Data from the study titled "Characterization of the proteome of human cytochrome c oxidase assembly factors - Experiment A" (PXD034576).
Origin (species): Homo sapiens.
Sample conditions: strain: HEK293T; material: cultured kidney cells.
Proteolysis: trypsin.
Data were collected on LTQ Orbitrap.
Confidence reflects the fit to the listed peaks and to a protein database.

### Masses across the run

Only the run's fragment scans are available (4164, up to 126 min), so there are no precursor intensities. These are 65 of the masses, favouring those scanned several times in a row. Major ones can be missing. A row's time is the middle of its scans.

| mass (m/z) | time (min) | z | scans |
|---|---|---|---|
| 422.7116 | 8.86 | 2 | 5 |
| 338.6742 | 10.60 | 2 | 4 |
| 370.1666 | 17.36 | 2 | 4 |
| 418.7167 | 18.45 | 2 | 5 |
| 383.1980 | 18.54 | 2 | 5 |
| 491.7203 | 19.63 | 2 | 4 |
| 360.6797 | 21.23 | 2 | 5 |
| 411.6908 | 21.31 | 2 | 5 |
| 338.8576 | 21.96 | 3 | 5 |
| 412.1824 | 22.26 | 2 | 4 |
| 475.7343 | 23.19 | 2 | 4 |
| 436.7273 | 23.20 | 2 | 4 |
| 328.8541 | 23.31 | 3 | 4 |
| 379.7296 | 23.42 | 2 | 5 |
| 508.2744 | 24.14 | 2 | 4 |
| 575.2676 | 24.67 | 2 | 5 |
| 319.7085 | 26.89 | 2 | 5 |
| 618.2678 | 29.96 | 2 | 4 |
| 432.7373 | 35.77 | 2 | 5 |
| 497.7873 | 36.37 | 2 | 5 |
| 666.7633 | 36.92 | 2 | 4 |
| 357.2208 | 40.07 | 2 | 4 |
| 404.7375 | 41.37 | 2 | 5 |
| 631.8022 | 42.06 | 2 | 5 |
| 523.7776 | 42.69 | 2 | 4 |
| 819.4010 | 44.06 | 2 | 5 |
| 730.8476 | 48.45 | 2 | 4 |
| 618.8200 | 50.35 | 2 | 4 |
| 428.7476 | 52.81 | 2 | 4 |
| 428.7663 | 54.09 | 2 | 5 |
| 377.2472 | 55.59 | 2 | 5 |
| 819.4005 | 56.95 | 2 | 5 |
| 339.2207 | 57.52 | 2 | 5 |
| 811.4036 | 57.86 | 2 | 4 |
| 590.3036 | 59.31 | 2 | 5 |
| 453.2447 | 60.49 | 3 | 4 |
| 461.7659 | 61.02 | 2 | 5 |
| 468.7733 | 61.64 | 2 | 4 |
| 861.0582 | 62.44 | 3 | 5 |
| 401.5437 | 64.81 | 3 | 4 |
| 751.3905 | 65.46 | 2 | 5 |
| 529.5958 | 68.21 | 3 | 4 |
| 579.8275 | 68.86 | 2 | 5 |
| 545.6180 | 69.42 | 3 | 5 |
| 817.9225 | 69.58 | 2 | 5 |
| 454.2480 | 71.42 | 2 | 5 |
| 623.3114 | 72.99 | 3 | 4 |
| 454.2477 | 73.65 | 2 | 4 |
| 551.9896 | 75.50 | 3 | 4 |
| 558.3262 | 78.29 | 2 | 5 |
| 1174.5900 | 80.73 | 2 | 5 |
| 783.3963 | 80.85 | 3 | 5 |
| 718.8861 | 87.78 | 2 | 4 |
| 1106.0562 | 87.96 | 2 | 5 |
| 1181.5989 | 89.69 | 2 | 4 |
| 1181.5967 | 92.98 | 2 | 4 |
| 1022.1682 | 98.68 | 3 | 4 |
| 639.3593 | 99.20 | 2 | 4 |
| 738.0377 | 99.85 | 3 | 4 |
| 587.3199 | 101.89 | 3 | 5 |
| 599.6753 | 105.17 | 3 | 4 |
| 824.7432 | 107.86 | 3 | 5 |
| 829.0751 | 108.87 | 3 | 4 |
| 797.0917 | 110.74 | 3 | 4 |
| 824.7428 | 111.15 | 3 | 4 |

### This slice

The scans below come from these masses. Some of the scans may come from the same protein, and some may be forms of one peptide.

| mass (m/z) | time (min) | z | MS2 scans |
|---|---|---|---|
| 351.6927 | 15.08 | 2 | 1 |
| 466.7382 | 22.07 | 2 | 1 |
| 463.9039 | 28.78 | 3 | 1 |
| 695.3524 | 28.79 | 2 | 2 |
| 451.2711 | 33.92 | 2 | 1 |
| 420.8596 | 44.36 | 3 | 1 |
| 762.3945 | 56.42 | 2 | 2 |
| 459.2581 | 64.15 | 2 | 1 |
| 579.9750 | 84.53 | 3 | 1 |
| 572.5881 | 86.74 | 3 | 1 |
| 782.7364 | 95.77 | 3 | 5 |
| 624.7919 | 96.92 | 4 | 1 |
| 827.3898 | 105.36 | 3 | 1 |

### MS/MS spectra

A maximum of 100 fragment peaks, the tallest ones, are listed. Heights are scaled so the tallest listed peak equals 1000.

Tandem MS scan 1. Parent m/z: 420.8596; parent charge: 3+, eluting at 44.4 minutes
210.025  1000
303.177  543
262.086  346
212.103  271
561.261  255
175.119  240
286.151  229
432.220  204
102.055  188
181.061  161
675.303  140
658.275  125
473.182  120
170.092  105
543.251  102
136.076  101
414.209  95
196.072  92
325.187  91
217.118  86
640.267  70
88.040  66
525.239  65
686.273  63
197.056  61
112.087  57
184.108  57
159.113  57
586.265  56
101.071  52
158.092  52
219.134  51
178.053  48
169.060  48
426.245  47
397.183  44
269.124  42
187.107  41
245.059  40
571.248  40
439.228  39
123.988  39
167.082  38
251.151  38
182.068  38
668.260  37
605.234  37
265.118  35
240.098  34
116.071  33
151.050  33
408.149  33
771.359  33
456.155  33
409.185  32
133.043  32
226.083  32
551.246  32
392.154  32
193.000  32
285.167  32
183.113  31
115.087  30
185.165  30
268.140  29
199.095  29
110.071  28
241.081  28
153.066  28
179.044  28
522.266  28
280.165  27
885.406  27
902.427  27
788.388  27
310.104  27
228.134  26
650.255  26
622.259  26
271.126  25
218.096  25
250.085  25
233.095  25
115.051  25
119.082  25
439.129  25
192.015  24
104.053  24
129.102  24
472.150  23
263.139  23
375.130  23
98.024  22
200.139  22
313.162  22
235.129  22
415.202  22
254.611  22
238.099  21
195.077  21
Leading candidate: NM(+15.99)PNLNEEQR
Est. probability: 0.99
Lower-ranked matches: none
Protein: Immunoglobulin G-binding protein A (spa, P38507, Staphylococcus aureus), a common contaminant
Matched peaks: y1 at 175.119; y2 at 303.177; y3 at 432.220; y4 at 561.261; y5 at 675.303; y6 at 788.388; y7 at 902.427; b2 at 262.086; b4 at 473.182; b5 at 586.265; y1-NH3 at 158.092; y2-H2O at 285.167; y2-NH3 at 286.151; y3-H2O at 414.209; y4-H2O at 543.251; y5-NH3 at 658.275; y6-NH3 at 771.359; y7-NH3 at 885.406; b2-NH3 at 245.059; b4-CH4SO at 409.185; b4-NH3 at 456.155; b5-CH4SO at 522.266; internal PNL at 325.187; internal PNLN at 439.228; Q immonium at 101.071; E immonium at 102.055; M immonium at 104.053; R-NH3 immonium at 112.087

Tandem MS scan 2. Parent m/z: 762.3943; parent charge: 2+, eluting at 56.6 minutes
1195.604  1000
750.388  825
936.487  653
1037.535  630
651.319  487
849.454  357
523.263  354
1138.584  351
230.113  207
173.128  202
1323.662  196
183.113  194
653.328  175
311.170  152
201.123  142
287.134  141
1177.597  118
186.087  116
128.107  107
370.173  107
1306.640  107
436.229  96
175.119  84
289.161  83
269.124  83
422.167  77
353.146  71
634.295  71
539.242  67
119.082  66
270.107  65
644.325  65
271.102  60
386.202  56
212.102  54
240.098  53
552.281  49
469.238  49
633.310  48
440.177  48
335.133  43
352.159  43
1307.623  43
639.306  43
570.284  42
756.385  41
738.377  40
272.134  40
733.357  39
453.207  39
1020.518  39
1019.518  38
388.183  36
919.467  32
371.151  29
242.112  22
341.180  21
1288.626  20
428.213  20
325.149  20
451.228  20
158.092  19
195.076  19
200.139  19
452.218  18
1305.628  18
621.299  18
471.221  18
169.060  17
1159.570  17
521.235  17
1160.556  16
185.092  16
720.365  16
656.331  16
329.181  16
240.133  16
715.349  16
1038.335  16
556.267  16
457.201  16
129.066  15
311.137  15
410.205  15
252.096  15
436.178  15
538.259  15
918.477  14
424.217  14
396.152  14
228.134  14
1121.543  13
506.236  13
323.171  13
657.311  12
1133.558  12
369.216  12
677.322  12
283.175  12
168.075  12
Leading candidate: VTQGTTSVVQSFNR
Est. probability: 0.99
Lower-ranked matches: none
Matched peaks: y1 at 175.119; y2 at 289.161; y3 at 436.229; y4 at 523.263; y5 at 651.319; y6 at 750.388; y7 at 849.454; y8 at 936.487; y9 at 1037.535; y10 at 1138.584; y11 at 1195.604; y12 at 1323.662; b2 at 201.123; b3 at 329.181; b4 at 386.202; y1-NH3 at 158.092; y2-NH3 at 272.134; y4-NH3 at 506.236; y5-H2O at 633.310; y5-NH3 at 634.295; y6-NH3 at 733.357; y8-H2O at 918.477; y8-NH3 at 919.467; y9-H2O at 1019.518; y9-NH3 at 1020.518; y11-H2O at 1177.597; y12-NH3 at 1306.640; y12-H2O²⁺ at 653.328; b2-H2O at 183.113; b3-H2O at 311.170; b5-H2O at 469.238; b6-H2O at 570.284; b8-H2O at 756.385; a2 at 173.128; internal QG at 186.087; internal VQ-CO at 200.139; internal TQ-H2O at 212.102; internal VQ at 228.134; internal TQ at 230.113; internal TQG-H2O at 269.124; internal TQG at 287.134; internal TQGT at 388.183

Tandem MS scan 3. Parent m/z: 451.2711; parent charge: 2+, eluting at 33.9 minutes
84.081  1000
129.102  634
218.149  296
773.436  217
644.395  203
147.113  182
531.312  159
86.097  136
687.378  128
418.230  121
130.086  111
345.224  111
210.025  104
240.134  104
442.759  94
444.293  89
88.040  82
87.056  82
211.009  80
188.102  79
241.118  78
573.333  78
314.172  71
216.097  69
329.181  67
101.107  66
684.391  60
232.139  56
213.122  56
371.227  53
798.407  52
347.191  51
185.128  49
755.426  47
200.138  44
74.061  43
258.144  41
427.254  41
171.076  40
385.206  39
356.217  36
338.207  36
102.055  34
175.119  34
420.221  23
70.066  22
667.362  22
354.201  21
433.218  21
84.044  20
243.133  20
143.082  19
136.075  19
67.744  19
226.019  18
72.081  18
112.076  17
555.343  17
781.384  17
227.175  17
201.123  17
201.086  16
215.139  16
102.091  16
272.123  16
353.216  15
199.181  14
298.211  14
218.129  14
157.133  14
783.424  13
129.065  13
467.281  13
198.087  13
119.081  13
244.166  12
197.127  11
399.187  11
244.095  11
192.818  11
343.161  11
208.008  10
Leading candidate: KEILAEAK
Est. probability: 0.99
Lower-ranked matches: none
Protein: Immunoglobulin G-binding protein A (spa, P38507, Staphylococcus aureus), a common contaminant
Matched peaks: y1 at 147.113; y2 at 218.149; y3 at 347.191; y4 at 418.230; y5 at 531.312; y6 at 644.395; y7 at 773.436; b2 at 258.144; b3 at 371.227; b5 at 555.343; b6 at 684.391; b7 at 755.426; y1-H2O at 129.102; y1-NH3 at 130.086; y2-H2O at 200.138; y2-NH3 at 201.123; y3-H2O at 329.181; b2-H2O at 240.134; b2-NH3 at 241.118; b3-H2O at 353.216; b3-NH3 at 354.201; b4-NH3 at 467.281; b6-NH3 at 667.362; a1 at 101.107; prec-NH3²⁺ at 442.759; internal AEA at 272.123; internal ILA at 298.211; internal LAE at 314.172; internal EIL-H2O at 338.207; internal EIL at 356.217; internal LAEA at 385.206; internal EILA at 427.254; E-H2O immonium at 84.044; K-NH3 immonium at 84.081; L/I immonium at 86.097; E immonium at 102.055

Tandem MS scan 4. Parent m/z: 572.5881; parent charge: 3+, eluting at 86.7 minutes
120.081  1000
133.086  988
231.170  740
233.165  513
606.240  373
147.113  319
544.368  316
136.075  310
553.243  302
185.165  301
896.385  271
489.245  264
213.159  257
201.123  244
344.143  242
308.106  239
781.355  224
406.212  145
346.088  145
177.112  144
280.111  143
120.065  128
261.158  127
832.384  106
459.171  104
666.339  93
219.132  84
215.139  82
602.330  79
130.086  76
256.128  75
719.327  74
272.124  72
Leading candidate: FLDDDLTDDIM(+15.99)C(+57.02)VK
Est. probability: 0.99
Lower-ranked matches: none
Protein: Alpha-lactalbumin (LALBA, P00711, Bos taurus), a common contaminant
Matched peaks: y1 at 147.113; y3 at 406.212; y4 at 553.243; y5 at 666.339; y6 at 781.355; y7 at 896.385; b2 at 261.158; b5 at 606.240; b6 at 719.327; y1-NH3 at 130.086; y4-CH4SO at 489.245; y5-CH4SO at 602.330; y7-CH4SO at 832.384; a2 at 233.165; internal LT at 215.139; internal LDD at 344.143; internal DDD at 346.088; internal LDDD at 459.171; F immonium at 120.081

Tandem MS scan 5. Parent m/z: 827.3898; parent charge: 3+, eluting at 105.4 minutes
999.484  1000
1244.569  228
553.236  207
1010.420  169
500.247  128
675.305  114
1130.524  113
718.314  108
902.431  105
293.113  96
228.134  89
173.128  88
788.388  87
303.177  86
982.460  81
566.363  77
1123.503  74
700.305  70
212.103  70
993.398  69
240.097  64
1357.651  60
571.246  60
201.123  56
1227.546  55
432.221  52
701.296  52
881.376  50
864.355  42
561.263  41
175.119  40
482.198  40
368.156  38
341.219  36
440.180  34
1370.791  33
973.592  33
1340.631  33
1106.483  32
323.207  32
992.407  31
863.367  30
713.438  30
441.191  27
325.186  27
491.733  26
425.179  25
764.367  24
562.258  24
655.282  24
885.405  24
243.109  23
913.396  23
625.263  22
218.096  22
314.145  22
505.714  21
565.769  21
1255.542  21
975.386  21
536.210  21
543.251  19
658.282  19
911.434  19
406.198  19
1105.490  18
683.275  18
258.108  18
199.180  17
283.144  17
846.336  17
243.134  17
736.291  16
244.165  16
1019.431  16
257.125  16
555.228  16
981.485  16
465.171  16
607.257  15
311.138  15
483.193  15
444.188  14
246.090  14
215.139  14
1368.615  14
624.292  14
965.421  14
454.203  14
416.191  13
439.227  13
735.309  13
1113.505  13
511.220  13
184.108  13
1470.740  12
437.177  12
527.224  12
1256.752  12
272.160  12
Compared with scan 1, this peptide measures about 1219.59 Da heavier. The peaks in common include that scan's y1, y2, y3, y4, y5, y6 and y7.
Leading candidate: EQQNAFYEILNMPNLNEEQR
Est. probability: 0.99
Lower-ranked matches: none
Protein: Immunoglobulin G-binding protein A (spa, P38507, Staphylococcus aureus), a common contaminant
Matched peaks: y1 at 175.119; y2 at 303.177; y3 at 432.221; y4 at 561.263; y5 at 675.305; y6 at 788.388; y7 at 902.431; y8 at 999.484; y8²⁺ at 500.247; y9 at 1130.524; y9²⁺ at 565.769; y10 at 1244.569; y11 at 1357.651; y12 at 1470.740; b2 at 258.108; b5 at 571.246; b6 at 718.314; b7 at 881.376; b8 at 1010.420; b9 at 1123.503; y4-H2O at 543.251; y5-NH3 at 658.282; y7-NH3 at 885.405; y8-NH3 at 982.460; y8-NH3²⁺ at 491.733; y9-NH3 at 1113.505; y10-NH3 at 1227.546; y11-NH3 at 1340.631; b2-H2O at 240.097; b3-H2O at 368.156; b4-H2O at 482.198; b5-H2O at 553.236; b6-H2O at 700.305; b7-H2O at 863.367; b7-NH3 at 864.355; b8-H2O at 992.407; b8-NH3 at 993.398; b9-H2O at 1105.490; b9-NH3 at 1106.483; internal PN-CO at 184.108; internal PN at 212.103; internal EI-CO at 215.139; internal NM-CO at 218.096; internal LN at 228.134; internal QN at 243.109; internal EI at 243.134; internal NM at 246.090; internal QQ at 257.125; internal FY-CO at 283.144; internal YE at 293.113; internal FY at 311.138; internal QNA at 314.145; internal PNL at 325.186; internal ILN at 341.219; internal YEI at 406.198; internal PNLN at 439.227; internal FYE at 440.180; internal AFYE at 511.220
Likely also present: TVAPSTC(+57.02)SKPTC(+57.02)PPPELLGGPSVFIFPPKPK, charge 4, m/z 827.44; its peaks: b2 at 201.123; y2 at 244.165; b3 at 272.160; y5 at 566.363; y6 at 713.438; y8 at 973.592

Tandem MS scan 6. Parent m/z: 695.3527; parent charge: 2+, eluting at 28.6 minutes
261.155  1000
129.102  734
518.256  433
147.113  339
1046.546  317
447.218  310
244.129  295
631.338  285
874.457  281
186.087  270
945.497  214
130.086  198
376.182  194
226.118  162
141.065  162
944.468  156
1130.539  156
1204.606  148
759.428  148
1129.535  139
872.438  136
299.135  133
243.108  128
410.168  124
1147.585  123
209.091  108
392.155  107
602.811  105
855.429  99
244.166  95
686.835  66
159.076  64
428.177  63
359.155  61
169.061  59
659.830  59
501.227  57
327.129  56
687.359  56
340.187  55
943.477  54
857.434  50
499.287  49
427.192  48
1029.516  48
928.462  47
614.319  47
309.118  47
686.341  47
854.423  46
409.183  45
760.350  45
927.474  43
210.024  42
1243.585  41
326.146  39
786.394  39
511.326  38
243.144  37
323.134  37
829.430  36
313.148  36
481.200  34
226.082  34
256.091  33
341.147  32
Leading candidate: ANGTTADKIAADNK
Est. probability: 0.99
Lower-ranked matches: none
Protein: Immunoglobulin G-binding protein A (spa, P38507, Staphylococcus aureus), a common contaminant
Matched peaks: y1 at 147.113; y2 at 261.155; y3 at 376.182; y4 at 447.218; y5 at 518.256; y6 at 631.338; y7 at 759.428; y8 at 874.457; y9 at 945.497; y10 at 1046.546; y11 at 1147.585; y12 at 1204.606; y12²⁺ at 602.811; y13²⁺ at 659.830; b2 at 186.087; b3 at 243.108; b9 at 872.438; b10 at 943.477; b12 at 1129.535; b13 at 1243.585; y1-H2O at 129.102; y1-NH3 at 130.086; y2-H2O at 243.144; y2-NH3 at 244.129; y3-NH3 at 359.155; y5-NH3 at 501.227; y6-NH3 at 614.319; y8-NH3 at 857.434; y9-H2O at 927.474; y9-NH3 at 928.462; y10-NH3 at 1029.516; b2-NH3 at 169.061; b3-NH3 at 226.082; b4-H2O at 326.146; b4-NH3 at 327.129; b5-H2O at 427.192; b5-NH3 at 428.177; b9-H2O at 854.423; b9-NH3 at 855.429; prec-H2O²⁺ at 686.341; prec-NH3²⁺ at 686.835; internal GT-H2O at 141.065; internal GT at 159.076; b12 M+1 at 1130.539

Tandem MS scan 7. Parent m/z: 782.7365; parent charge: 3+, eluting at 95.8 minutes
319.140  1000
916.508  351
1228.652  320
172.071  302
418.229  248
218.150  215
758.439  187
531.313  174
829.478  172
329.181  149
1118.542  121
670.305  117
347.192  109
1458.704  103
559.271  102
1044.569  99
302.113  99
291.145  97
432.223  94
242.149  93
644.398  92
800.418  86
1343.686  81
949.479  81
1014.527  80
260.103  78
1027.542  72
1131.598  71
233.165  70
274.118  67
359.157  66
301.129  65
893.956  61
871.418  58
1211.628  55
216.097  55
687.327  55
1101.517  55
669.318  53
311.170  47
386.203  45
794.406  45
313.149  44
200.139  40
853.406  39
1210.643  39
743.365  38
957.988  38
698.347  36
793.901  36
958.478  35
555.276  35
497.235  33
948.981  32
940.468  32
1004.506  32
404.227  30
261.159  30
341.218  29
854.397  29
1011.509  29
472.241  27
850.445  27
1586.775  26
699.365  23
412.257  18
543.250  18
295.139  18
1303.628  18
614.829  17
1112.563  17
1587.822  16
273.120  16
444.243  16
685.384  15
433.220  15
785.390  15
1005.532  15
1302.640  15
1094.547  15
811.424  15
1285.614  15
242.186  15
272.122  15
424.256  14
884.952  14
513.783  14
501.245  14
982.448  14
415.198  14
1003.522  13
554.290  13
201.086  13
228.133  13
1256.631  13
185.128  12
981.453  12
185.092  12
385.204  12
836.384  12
Leading candidate: NGFIQSLKDDPSQSANLLAEAK
Est. probability: 0.99
Lower-ranked matches: none
Protein: Immunoglobulin G-binding protein A (spa, P38507, Staphylococcus aureus), a common contaminant
Matched peaks: y2 at 218.150; y3 at 347.192; y4 at 418.229; y5 at 531.313; y6 at 644.398; y7 at 758.439; y8 at 829.478; y9 at 916.508; y10 at 1044.569; y11 at 1131.598; y12 at 1228.652; y12²⁺ at 614.829; y13 at 1343.686; y14 at 1458.704; y15²⁺ at 793.901; y16²⁺ at 850.445; y17²⁺ at 893.956; y18²⁺ at 957.988; y19²⁺ at 1014.527; b2 at 172.071; b3 at 319.140; b4 at 432.223; b9 at 1003.522; b10 at 1118.542; b12 at 1302.640; y2-H2O at 200.139; y3-H2O at 329.181; y10-NH3 at 1027.542; y10-H2O²⁺ at 513.783; y12-H2O at 1210.643; y12-NH3 at 1211.628; y15-NH3²⁺ at 785.390; y17-H2O²⁺ at 884.952; y18-H2O²⁺ at 948.981; y18-NH3²⁺ at 949.479; y19-H2O²⁺ at 1005.532; b3-H2O at 301.129; b3-NH3 at 302.113; b4-NH3 at 415.198; b5-NH3 at 543.250; b7-NH3 at 743.365; b10-NH3 at 1101.517; b12-NH3 at 1285.614; a3 at 291.145; a4 at 404.227; internal PS at 185.092; internal LA at 185.128; internal AE at 201.086; internal QS at 216.097; internal NL at 228.133; internal FI-CO at 233.165; internal IQ at 242.149; internal LK at 242.186; internal FI at 261.159; internal AEA at 272.122; internal SAN at 273.120; internal PSQ-H2O at 295.139; internal PSQ at 313.149; internal NLL at 341.218; internal KDD at 359.157; internal LAEA at 385.204; internal SANL at 386.203; internal ANLL at 412.257; internal SLKD at 444.243; internal LKDD at 472.241; y15²⁺ M+1 at 794.406

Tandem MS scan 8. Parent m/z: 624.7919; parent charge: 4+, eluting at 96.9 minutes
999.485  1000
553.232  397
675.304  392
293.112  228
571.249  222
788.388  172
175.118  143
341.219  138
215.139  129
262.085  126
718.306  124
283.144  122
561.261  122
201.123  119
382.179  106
Compared with scan 5, this peptide measures about 15.99 Da heavier. Recurring here: that scan's b5, y1, y4, y5, y6 and y8.
Leading candidate: EQQNAFYEILNM(+15.99)PNLNEEQR
Est. probability: 0.90
Lower-ranked matches: none
Protein: Immunoglobulin G-binding protein A (spa, P38507, Staphylococcus aureus), a common contaminant
Matched peaks: y1 at 175.118; y4 at 561.261; y5 at 675.304; y6 at 788.388; y8 at 999.485; b5 at 571.249; b5-H2O at 553.232; internal NM(+15.99) at 262.085; internal YE at 293.112; internal ILN at 341.219

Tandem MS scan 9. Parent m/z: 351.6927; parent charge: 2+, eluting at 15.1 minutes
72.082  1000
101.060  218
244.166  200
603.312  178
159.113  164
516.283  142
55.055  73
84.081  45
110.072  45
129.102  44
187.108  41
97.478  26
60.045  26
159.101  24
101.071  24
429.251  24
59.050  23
Leading candidate: SVSANPK
Est. probability: 0.95
Lower-ranked matches: none
Protein: Serine/threonine-protein kinase MARK2 (MARK2, Q7KZI7)
Matched peaks: y2 at 244.166; y4 at 429.251; y5 at 516.283; b2 at 187.108; y1-H2O at 129.102; a1 at 60.045; a2 at 159.113; V immonium at 72.082; K-NH3 immonium at 84.081

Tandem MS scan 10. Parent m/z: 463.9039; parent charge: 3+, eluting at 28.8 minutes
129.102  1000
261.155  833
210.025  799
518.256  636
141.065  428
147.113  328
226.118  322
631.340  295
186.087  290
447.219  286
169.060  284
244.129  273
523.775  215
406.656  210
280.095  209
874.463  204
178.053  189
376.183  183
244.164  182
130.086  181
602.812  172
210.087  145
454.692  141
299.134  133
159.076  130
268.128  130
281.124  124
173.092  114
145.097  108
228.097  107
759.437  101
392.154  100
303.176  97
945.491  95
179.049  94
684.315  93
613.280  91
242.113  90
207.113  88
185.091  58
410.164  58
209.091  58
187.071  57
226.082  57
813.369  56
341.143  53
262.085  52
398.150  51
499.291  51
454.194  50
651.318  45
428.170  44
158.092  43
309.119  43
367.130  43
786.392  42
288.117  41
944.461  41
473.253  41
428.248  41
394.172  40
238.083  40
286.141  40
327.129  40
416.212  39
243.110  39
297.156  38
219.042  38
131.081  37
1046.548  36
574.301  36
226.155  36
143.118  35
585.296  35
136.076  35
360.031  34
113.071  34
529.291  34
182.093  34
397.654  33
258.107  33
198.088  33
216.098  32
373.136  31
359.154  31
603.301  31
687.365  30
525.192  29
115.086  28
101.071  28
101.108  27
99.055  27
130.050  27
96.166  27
The same neutral mass as scan 6, at another charge and at about the same time. The peaks in common include scan 6's y4, y5, y6, y7, y8, y9, y10 and y12²⁺.
Leading candidate: ANGTTADKIAADNK
Est. probability: 0.99
Lower-ranked matches: none
Protein: Immunoglobulin G-binding protein A (spa, P38507, Staphylococcus aureus), a common contaminant
Matched peaks: y1 at 147.113; y2 at 261.155; y2²⁺ at 131.081; y3 at 376.183; y4 at 447.219; y5 at 518.256; y6 at 631.340; y7 at 759.437; y8 at 874.463; y9 at 945.491; y9²⁺ at 473.253; y10 at 1046.548; y10²⁺ at 523.775; y11²⁺ at 574.301; y12²⁺ at 602.812; b2 at 186.087; b3 at 243.110; y1-H2O at 129.102; y1-NH3 at 130.086; y2-NH3 at 244.129; y3-NH3 at 359.154; y13-NH3²⁺ at 651.318; b2-NH3 at 169.060; b3-NH3 at 226.082; b4-NH3 at 327.129; a2 at 158.092; internal GT-H2O at 141.065; internal TA-CO at 145.097; internal GT at 159.076; internal TA at 173.092; internal AD at 187.071; internal AAD at 258.107; internal TAD at 288.117; internal TADK at 416.212; internal ADKI at 428.248; K immonium at 101.108

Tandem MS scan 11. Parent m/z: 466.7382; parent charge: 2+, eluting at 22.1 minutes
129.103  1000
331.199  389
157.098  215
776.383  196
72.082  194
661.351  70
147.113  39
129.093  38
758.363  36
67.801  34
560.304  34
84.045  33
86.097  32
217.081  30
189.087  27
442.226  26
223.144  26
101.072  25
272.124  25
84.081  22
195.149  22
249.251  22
Leading candidate: GVDTTQPSK
Est. probability: 0.99
Lower-ranked matches: none
Matched peaks: y1 at 147.113; y3 at 331.199; y5 at 560.304; y6 at 661.351; y7 at 776.383; b2 at 157.098; b3 at 272.124; y4-NH3 at 442.226; y7-H2O at 758.363; a2 at 129.103; internal DT-CO at 189.087; internal DT at 217.081; V immonium at 72.082; Q-NH3 immonium at 84.045; K-NH3 immonium at 84.081; Q immonium at 101.072

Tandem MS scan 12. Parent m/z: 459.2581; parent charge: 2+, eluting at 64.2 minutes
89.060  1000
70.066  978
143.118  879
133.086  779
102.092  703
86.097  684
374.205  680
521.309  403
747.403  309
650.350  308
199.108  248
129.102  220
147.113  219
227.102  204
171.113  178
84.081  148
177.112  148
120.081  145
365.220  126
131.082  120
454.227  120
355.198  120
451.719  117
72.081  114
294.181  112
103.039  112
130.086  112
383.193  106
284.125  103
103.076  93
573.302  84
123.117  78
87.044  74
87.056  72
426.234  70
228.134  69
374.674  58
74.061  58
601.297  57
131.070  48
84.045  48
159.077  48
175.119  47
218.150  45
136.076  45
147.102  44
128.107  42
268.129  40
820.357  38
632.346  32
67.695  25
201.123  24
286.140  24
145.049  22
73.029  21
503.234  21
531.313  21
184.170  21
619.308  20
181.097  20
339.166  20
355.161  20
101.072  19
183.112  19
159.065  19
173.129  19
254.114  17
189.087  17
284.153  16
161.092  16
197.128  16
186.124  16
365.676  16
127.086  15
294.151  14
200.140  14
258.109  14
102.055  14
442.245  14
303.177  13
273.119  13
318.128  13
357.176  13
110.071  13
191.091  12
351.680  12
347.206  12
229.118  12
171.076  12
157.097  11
Leading candidate: GLPEGVAFK
Est. probability: 0.99
Lower-ranked matches: none
Protein: General transcription factor II-I (GTF2I, P78347)
Matched peaks: y1 at 147.113; y2 at 294.181; y3 at 365.220; y5 at 521.309; y6 at 650.350; y7 at 747.403; y7²⁺ at 374.205; b2 at 171.113; b5 at 454.227; y1-H2O at 129.102; y1-NH3 at 130.086; y3-H2O at 347.206; y6-H2O at 632.346; a2 at 143.118; a5 at 426.234; internal GV at 157.097; internal PE-CO at 199.108; internal PE at 227.102; internal GVA at 228.134; internal EGV-H2O at 268.129; internal PEG at 284.125; internal EGV at 286.140; internal EGVA at 357.176; internal PEGV at 383.193; internal PEGVAF at 601.297; P immonium at 70.066; V immonium at 72.081; E-H2O immonium at 84.045; K-NH3 immonium at 84.081; L/I immonium at 86.097; E immonium at 102.055; F immonium at 120.081

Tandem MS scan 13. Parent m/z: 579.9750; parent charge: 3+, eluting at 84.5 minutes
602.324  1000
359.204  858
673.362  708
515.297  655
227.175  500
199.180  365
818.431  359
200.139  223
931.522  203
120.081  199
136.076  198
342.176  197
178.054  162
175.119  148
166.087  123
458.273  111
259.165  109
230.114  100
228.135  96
Leading candidate: LLMYKASSLESGVPSR
Est. probability: 0.90
Lower-ranked matches: none
Protein: Immunoglobulin kappa light chain (P0DOX7)
Matched peaks: y1 at 175.119; y3 at 359.204; y4 at 458.273; y5 at 515.297; y6 at 602.324; b2 at 227.175; y3-NH3 at 342.176; a2 at 199.180; internal KA at 200.139; Y immonium at 136.076

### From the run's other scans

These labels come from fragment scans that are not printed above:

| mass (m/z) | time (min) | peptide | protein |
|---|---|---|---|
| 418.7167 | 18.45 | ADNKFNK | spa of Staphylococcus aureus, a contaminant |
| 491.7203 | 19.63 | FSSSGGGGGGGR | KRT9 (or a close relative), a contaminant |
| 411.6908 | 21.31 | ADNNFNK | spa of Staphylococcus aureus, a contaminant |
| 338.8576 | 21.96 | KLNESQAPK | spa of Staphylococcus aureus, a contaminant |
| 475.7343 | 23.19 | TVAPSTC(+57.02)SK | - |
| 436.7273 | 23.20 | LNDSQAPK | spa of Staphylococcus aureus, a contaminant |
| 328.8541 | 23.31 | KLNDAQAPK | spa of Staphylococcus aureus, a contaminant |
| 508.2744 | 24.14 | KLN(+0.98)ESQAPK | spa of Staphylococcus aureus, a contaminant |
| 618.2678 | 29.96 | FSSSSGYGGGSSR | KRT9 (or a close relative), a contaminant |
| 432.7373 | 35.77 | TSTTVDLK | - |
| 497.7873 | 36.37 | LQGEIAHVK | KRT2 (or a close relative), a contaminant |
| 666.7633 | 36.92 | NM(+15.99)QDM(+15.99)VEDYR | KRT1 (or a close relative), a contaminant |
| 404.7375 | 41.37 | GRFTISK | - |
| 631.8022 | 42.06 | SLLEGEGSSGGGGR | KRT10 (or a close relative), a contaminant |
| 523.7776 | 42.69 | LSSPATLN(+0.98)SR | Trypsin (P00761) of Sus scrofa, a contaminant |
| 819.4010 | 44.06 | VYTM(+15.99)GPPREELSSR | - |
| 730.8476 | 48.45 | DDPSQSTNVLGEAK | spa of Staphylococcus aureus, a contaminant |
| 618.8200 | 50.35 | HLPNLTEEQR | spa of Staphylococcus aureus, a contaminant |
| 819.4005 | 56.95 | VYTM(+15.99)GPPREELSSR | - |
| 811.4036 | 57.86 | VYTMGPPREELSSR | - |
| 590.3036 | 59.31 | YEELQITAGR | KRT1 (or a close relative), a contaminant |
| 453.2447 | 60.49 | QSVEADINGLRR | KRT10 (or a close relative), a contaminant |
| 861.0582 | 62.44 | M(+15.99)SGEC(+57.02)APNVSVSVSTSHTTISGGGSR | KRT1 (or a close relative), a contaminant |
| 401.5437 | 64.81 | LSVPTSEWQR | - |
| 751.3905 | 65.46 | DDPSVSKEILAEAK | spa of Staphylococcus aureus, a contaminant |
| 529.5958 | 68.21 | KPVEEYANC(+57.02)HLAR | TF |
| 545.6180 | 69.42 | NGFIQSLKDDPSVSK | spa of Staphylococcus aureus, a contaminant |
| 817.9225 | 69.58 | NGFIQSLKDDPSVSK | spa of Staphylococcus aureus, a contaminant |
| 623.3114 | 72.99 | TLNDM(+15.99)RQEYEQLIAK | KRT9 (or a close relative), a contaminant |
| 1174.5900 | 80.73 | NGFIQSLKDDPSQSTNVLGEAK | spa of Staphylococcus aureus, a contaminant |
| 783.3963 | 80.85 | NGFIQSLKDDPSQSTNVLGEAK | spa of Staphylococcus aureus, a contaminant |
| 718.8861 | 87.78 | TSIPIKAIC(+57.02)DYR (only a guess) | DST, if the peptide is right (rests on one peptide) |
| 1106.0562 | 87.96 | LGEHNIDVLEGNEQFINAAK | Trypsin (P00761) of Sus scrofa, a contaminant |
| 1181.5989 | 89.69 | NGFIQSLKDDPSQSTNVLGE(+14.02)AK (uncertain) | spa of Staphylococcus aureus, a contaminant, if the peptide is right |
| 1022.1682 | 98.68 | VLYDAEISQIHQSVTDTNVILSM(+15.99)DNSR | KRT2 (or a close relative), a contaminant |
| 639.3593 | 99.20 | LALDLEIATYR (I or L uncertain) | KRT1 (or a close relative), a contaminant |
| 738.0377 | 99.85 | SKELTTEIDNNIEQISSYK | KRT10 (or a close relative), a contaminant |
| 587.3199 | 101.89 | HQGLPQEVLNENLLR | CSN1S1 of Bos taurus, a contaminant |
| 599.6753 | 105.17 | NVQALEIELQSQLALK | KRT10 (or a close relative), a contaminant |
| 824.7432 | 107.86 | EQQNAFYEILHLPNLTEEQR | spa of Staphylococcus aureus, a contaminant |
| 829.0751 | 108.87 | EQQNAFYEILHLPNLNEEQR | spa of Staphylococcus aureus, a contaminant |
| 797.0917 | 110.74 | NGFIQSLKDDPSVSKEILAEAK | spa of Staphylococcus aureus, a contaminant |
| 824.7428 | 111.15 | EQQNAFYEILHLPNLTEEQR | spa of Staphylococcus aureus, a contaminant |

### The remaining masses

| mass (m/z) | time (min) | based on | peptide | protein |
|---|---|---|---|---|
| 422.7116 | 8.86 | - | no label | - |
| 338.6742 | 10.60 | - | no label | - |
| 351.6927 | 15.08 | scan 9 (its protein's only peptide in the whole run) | SVSANPK | MARK2 (rests on one peptide) |
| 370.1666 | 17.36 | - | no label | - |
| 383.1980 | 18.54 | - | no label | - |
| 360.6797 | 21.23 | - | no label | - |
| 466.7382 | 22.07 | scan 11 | GVDTTQPSK | - |
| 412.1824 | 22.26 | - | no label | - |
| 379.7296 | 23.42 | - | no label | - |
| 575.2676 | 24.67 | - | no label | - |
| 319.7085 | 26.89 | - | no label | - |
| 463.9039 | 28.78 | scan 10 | ANGTTADKIAADNK | spa of Staphylococcus aureus, a contaminant |
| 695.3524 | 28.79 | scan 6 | ANGTTADKIAADNK | spa of Staphylococcus aureus, a contaminant |
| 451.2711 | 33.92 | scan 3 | KEILAEAK | spa of Staphylococcus aureus, a contaminant |
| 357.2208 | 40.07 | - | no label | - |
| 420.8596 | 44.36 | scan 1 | NM(+15.99)PNLNEEQR | spa of Staphylococcus aureus, a contaminant |
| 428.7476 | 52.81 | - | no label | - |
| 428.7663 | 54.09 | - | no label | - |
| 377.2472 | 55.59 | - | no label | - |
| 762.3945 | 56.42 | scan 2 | VTQGTTSVVQSFNR | - |
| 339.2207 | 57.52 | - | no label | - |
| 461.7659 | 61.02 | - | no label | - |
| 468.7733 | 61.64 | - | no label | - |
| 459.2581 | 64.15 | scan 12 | GLPEGVAFK | GTF2I |
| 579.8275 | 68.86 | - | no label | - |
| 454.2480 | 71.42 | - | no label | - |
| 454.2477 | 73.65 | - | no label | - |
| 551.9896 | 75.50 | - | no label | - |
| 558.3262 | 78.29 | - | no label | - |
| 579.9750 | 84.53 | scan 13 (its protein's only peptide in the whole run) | LLMYKASSLESGVPSR | Immunoglobulin kappa light chain (P0DOX7) (rests on one peptide) |
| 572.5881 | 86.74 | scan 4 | FLDDDLTDDIM(+15.99)C(+57.02)VK | LALBA of Bos taurus, a contaminant |
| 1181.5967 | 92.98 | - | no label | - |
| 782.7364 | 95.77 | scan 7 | NGFIQSLKDDPSQSANLLAEAK | spa of Staphylococcus aureus, a contaminant |
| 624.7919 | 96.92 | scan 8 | EQQNAFYEILNM(+15.99)PNLNEEQR | spa of Staphylococcus aureus, a contaminant |
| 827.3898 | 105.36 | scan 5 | EQQNAFYEILNMPNLNEEQR | spa of Staphylococcus aureus, a contaminant |

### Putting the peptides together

- Scans 1, 3, 5, 6, 7, 8 and 10: 5 peptides of Immunoglobulin G-binding protein A (spa, P38507, Staphylococcus aureus), a common contaminant. These scans cover residues 113-122, 161-202, 311-318 and 429-442 of its 508 residues.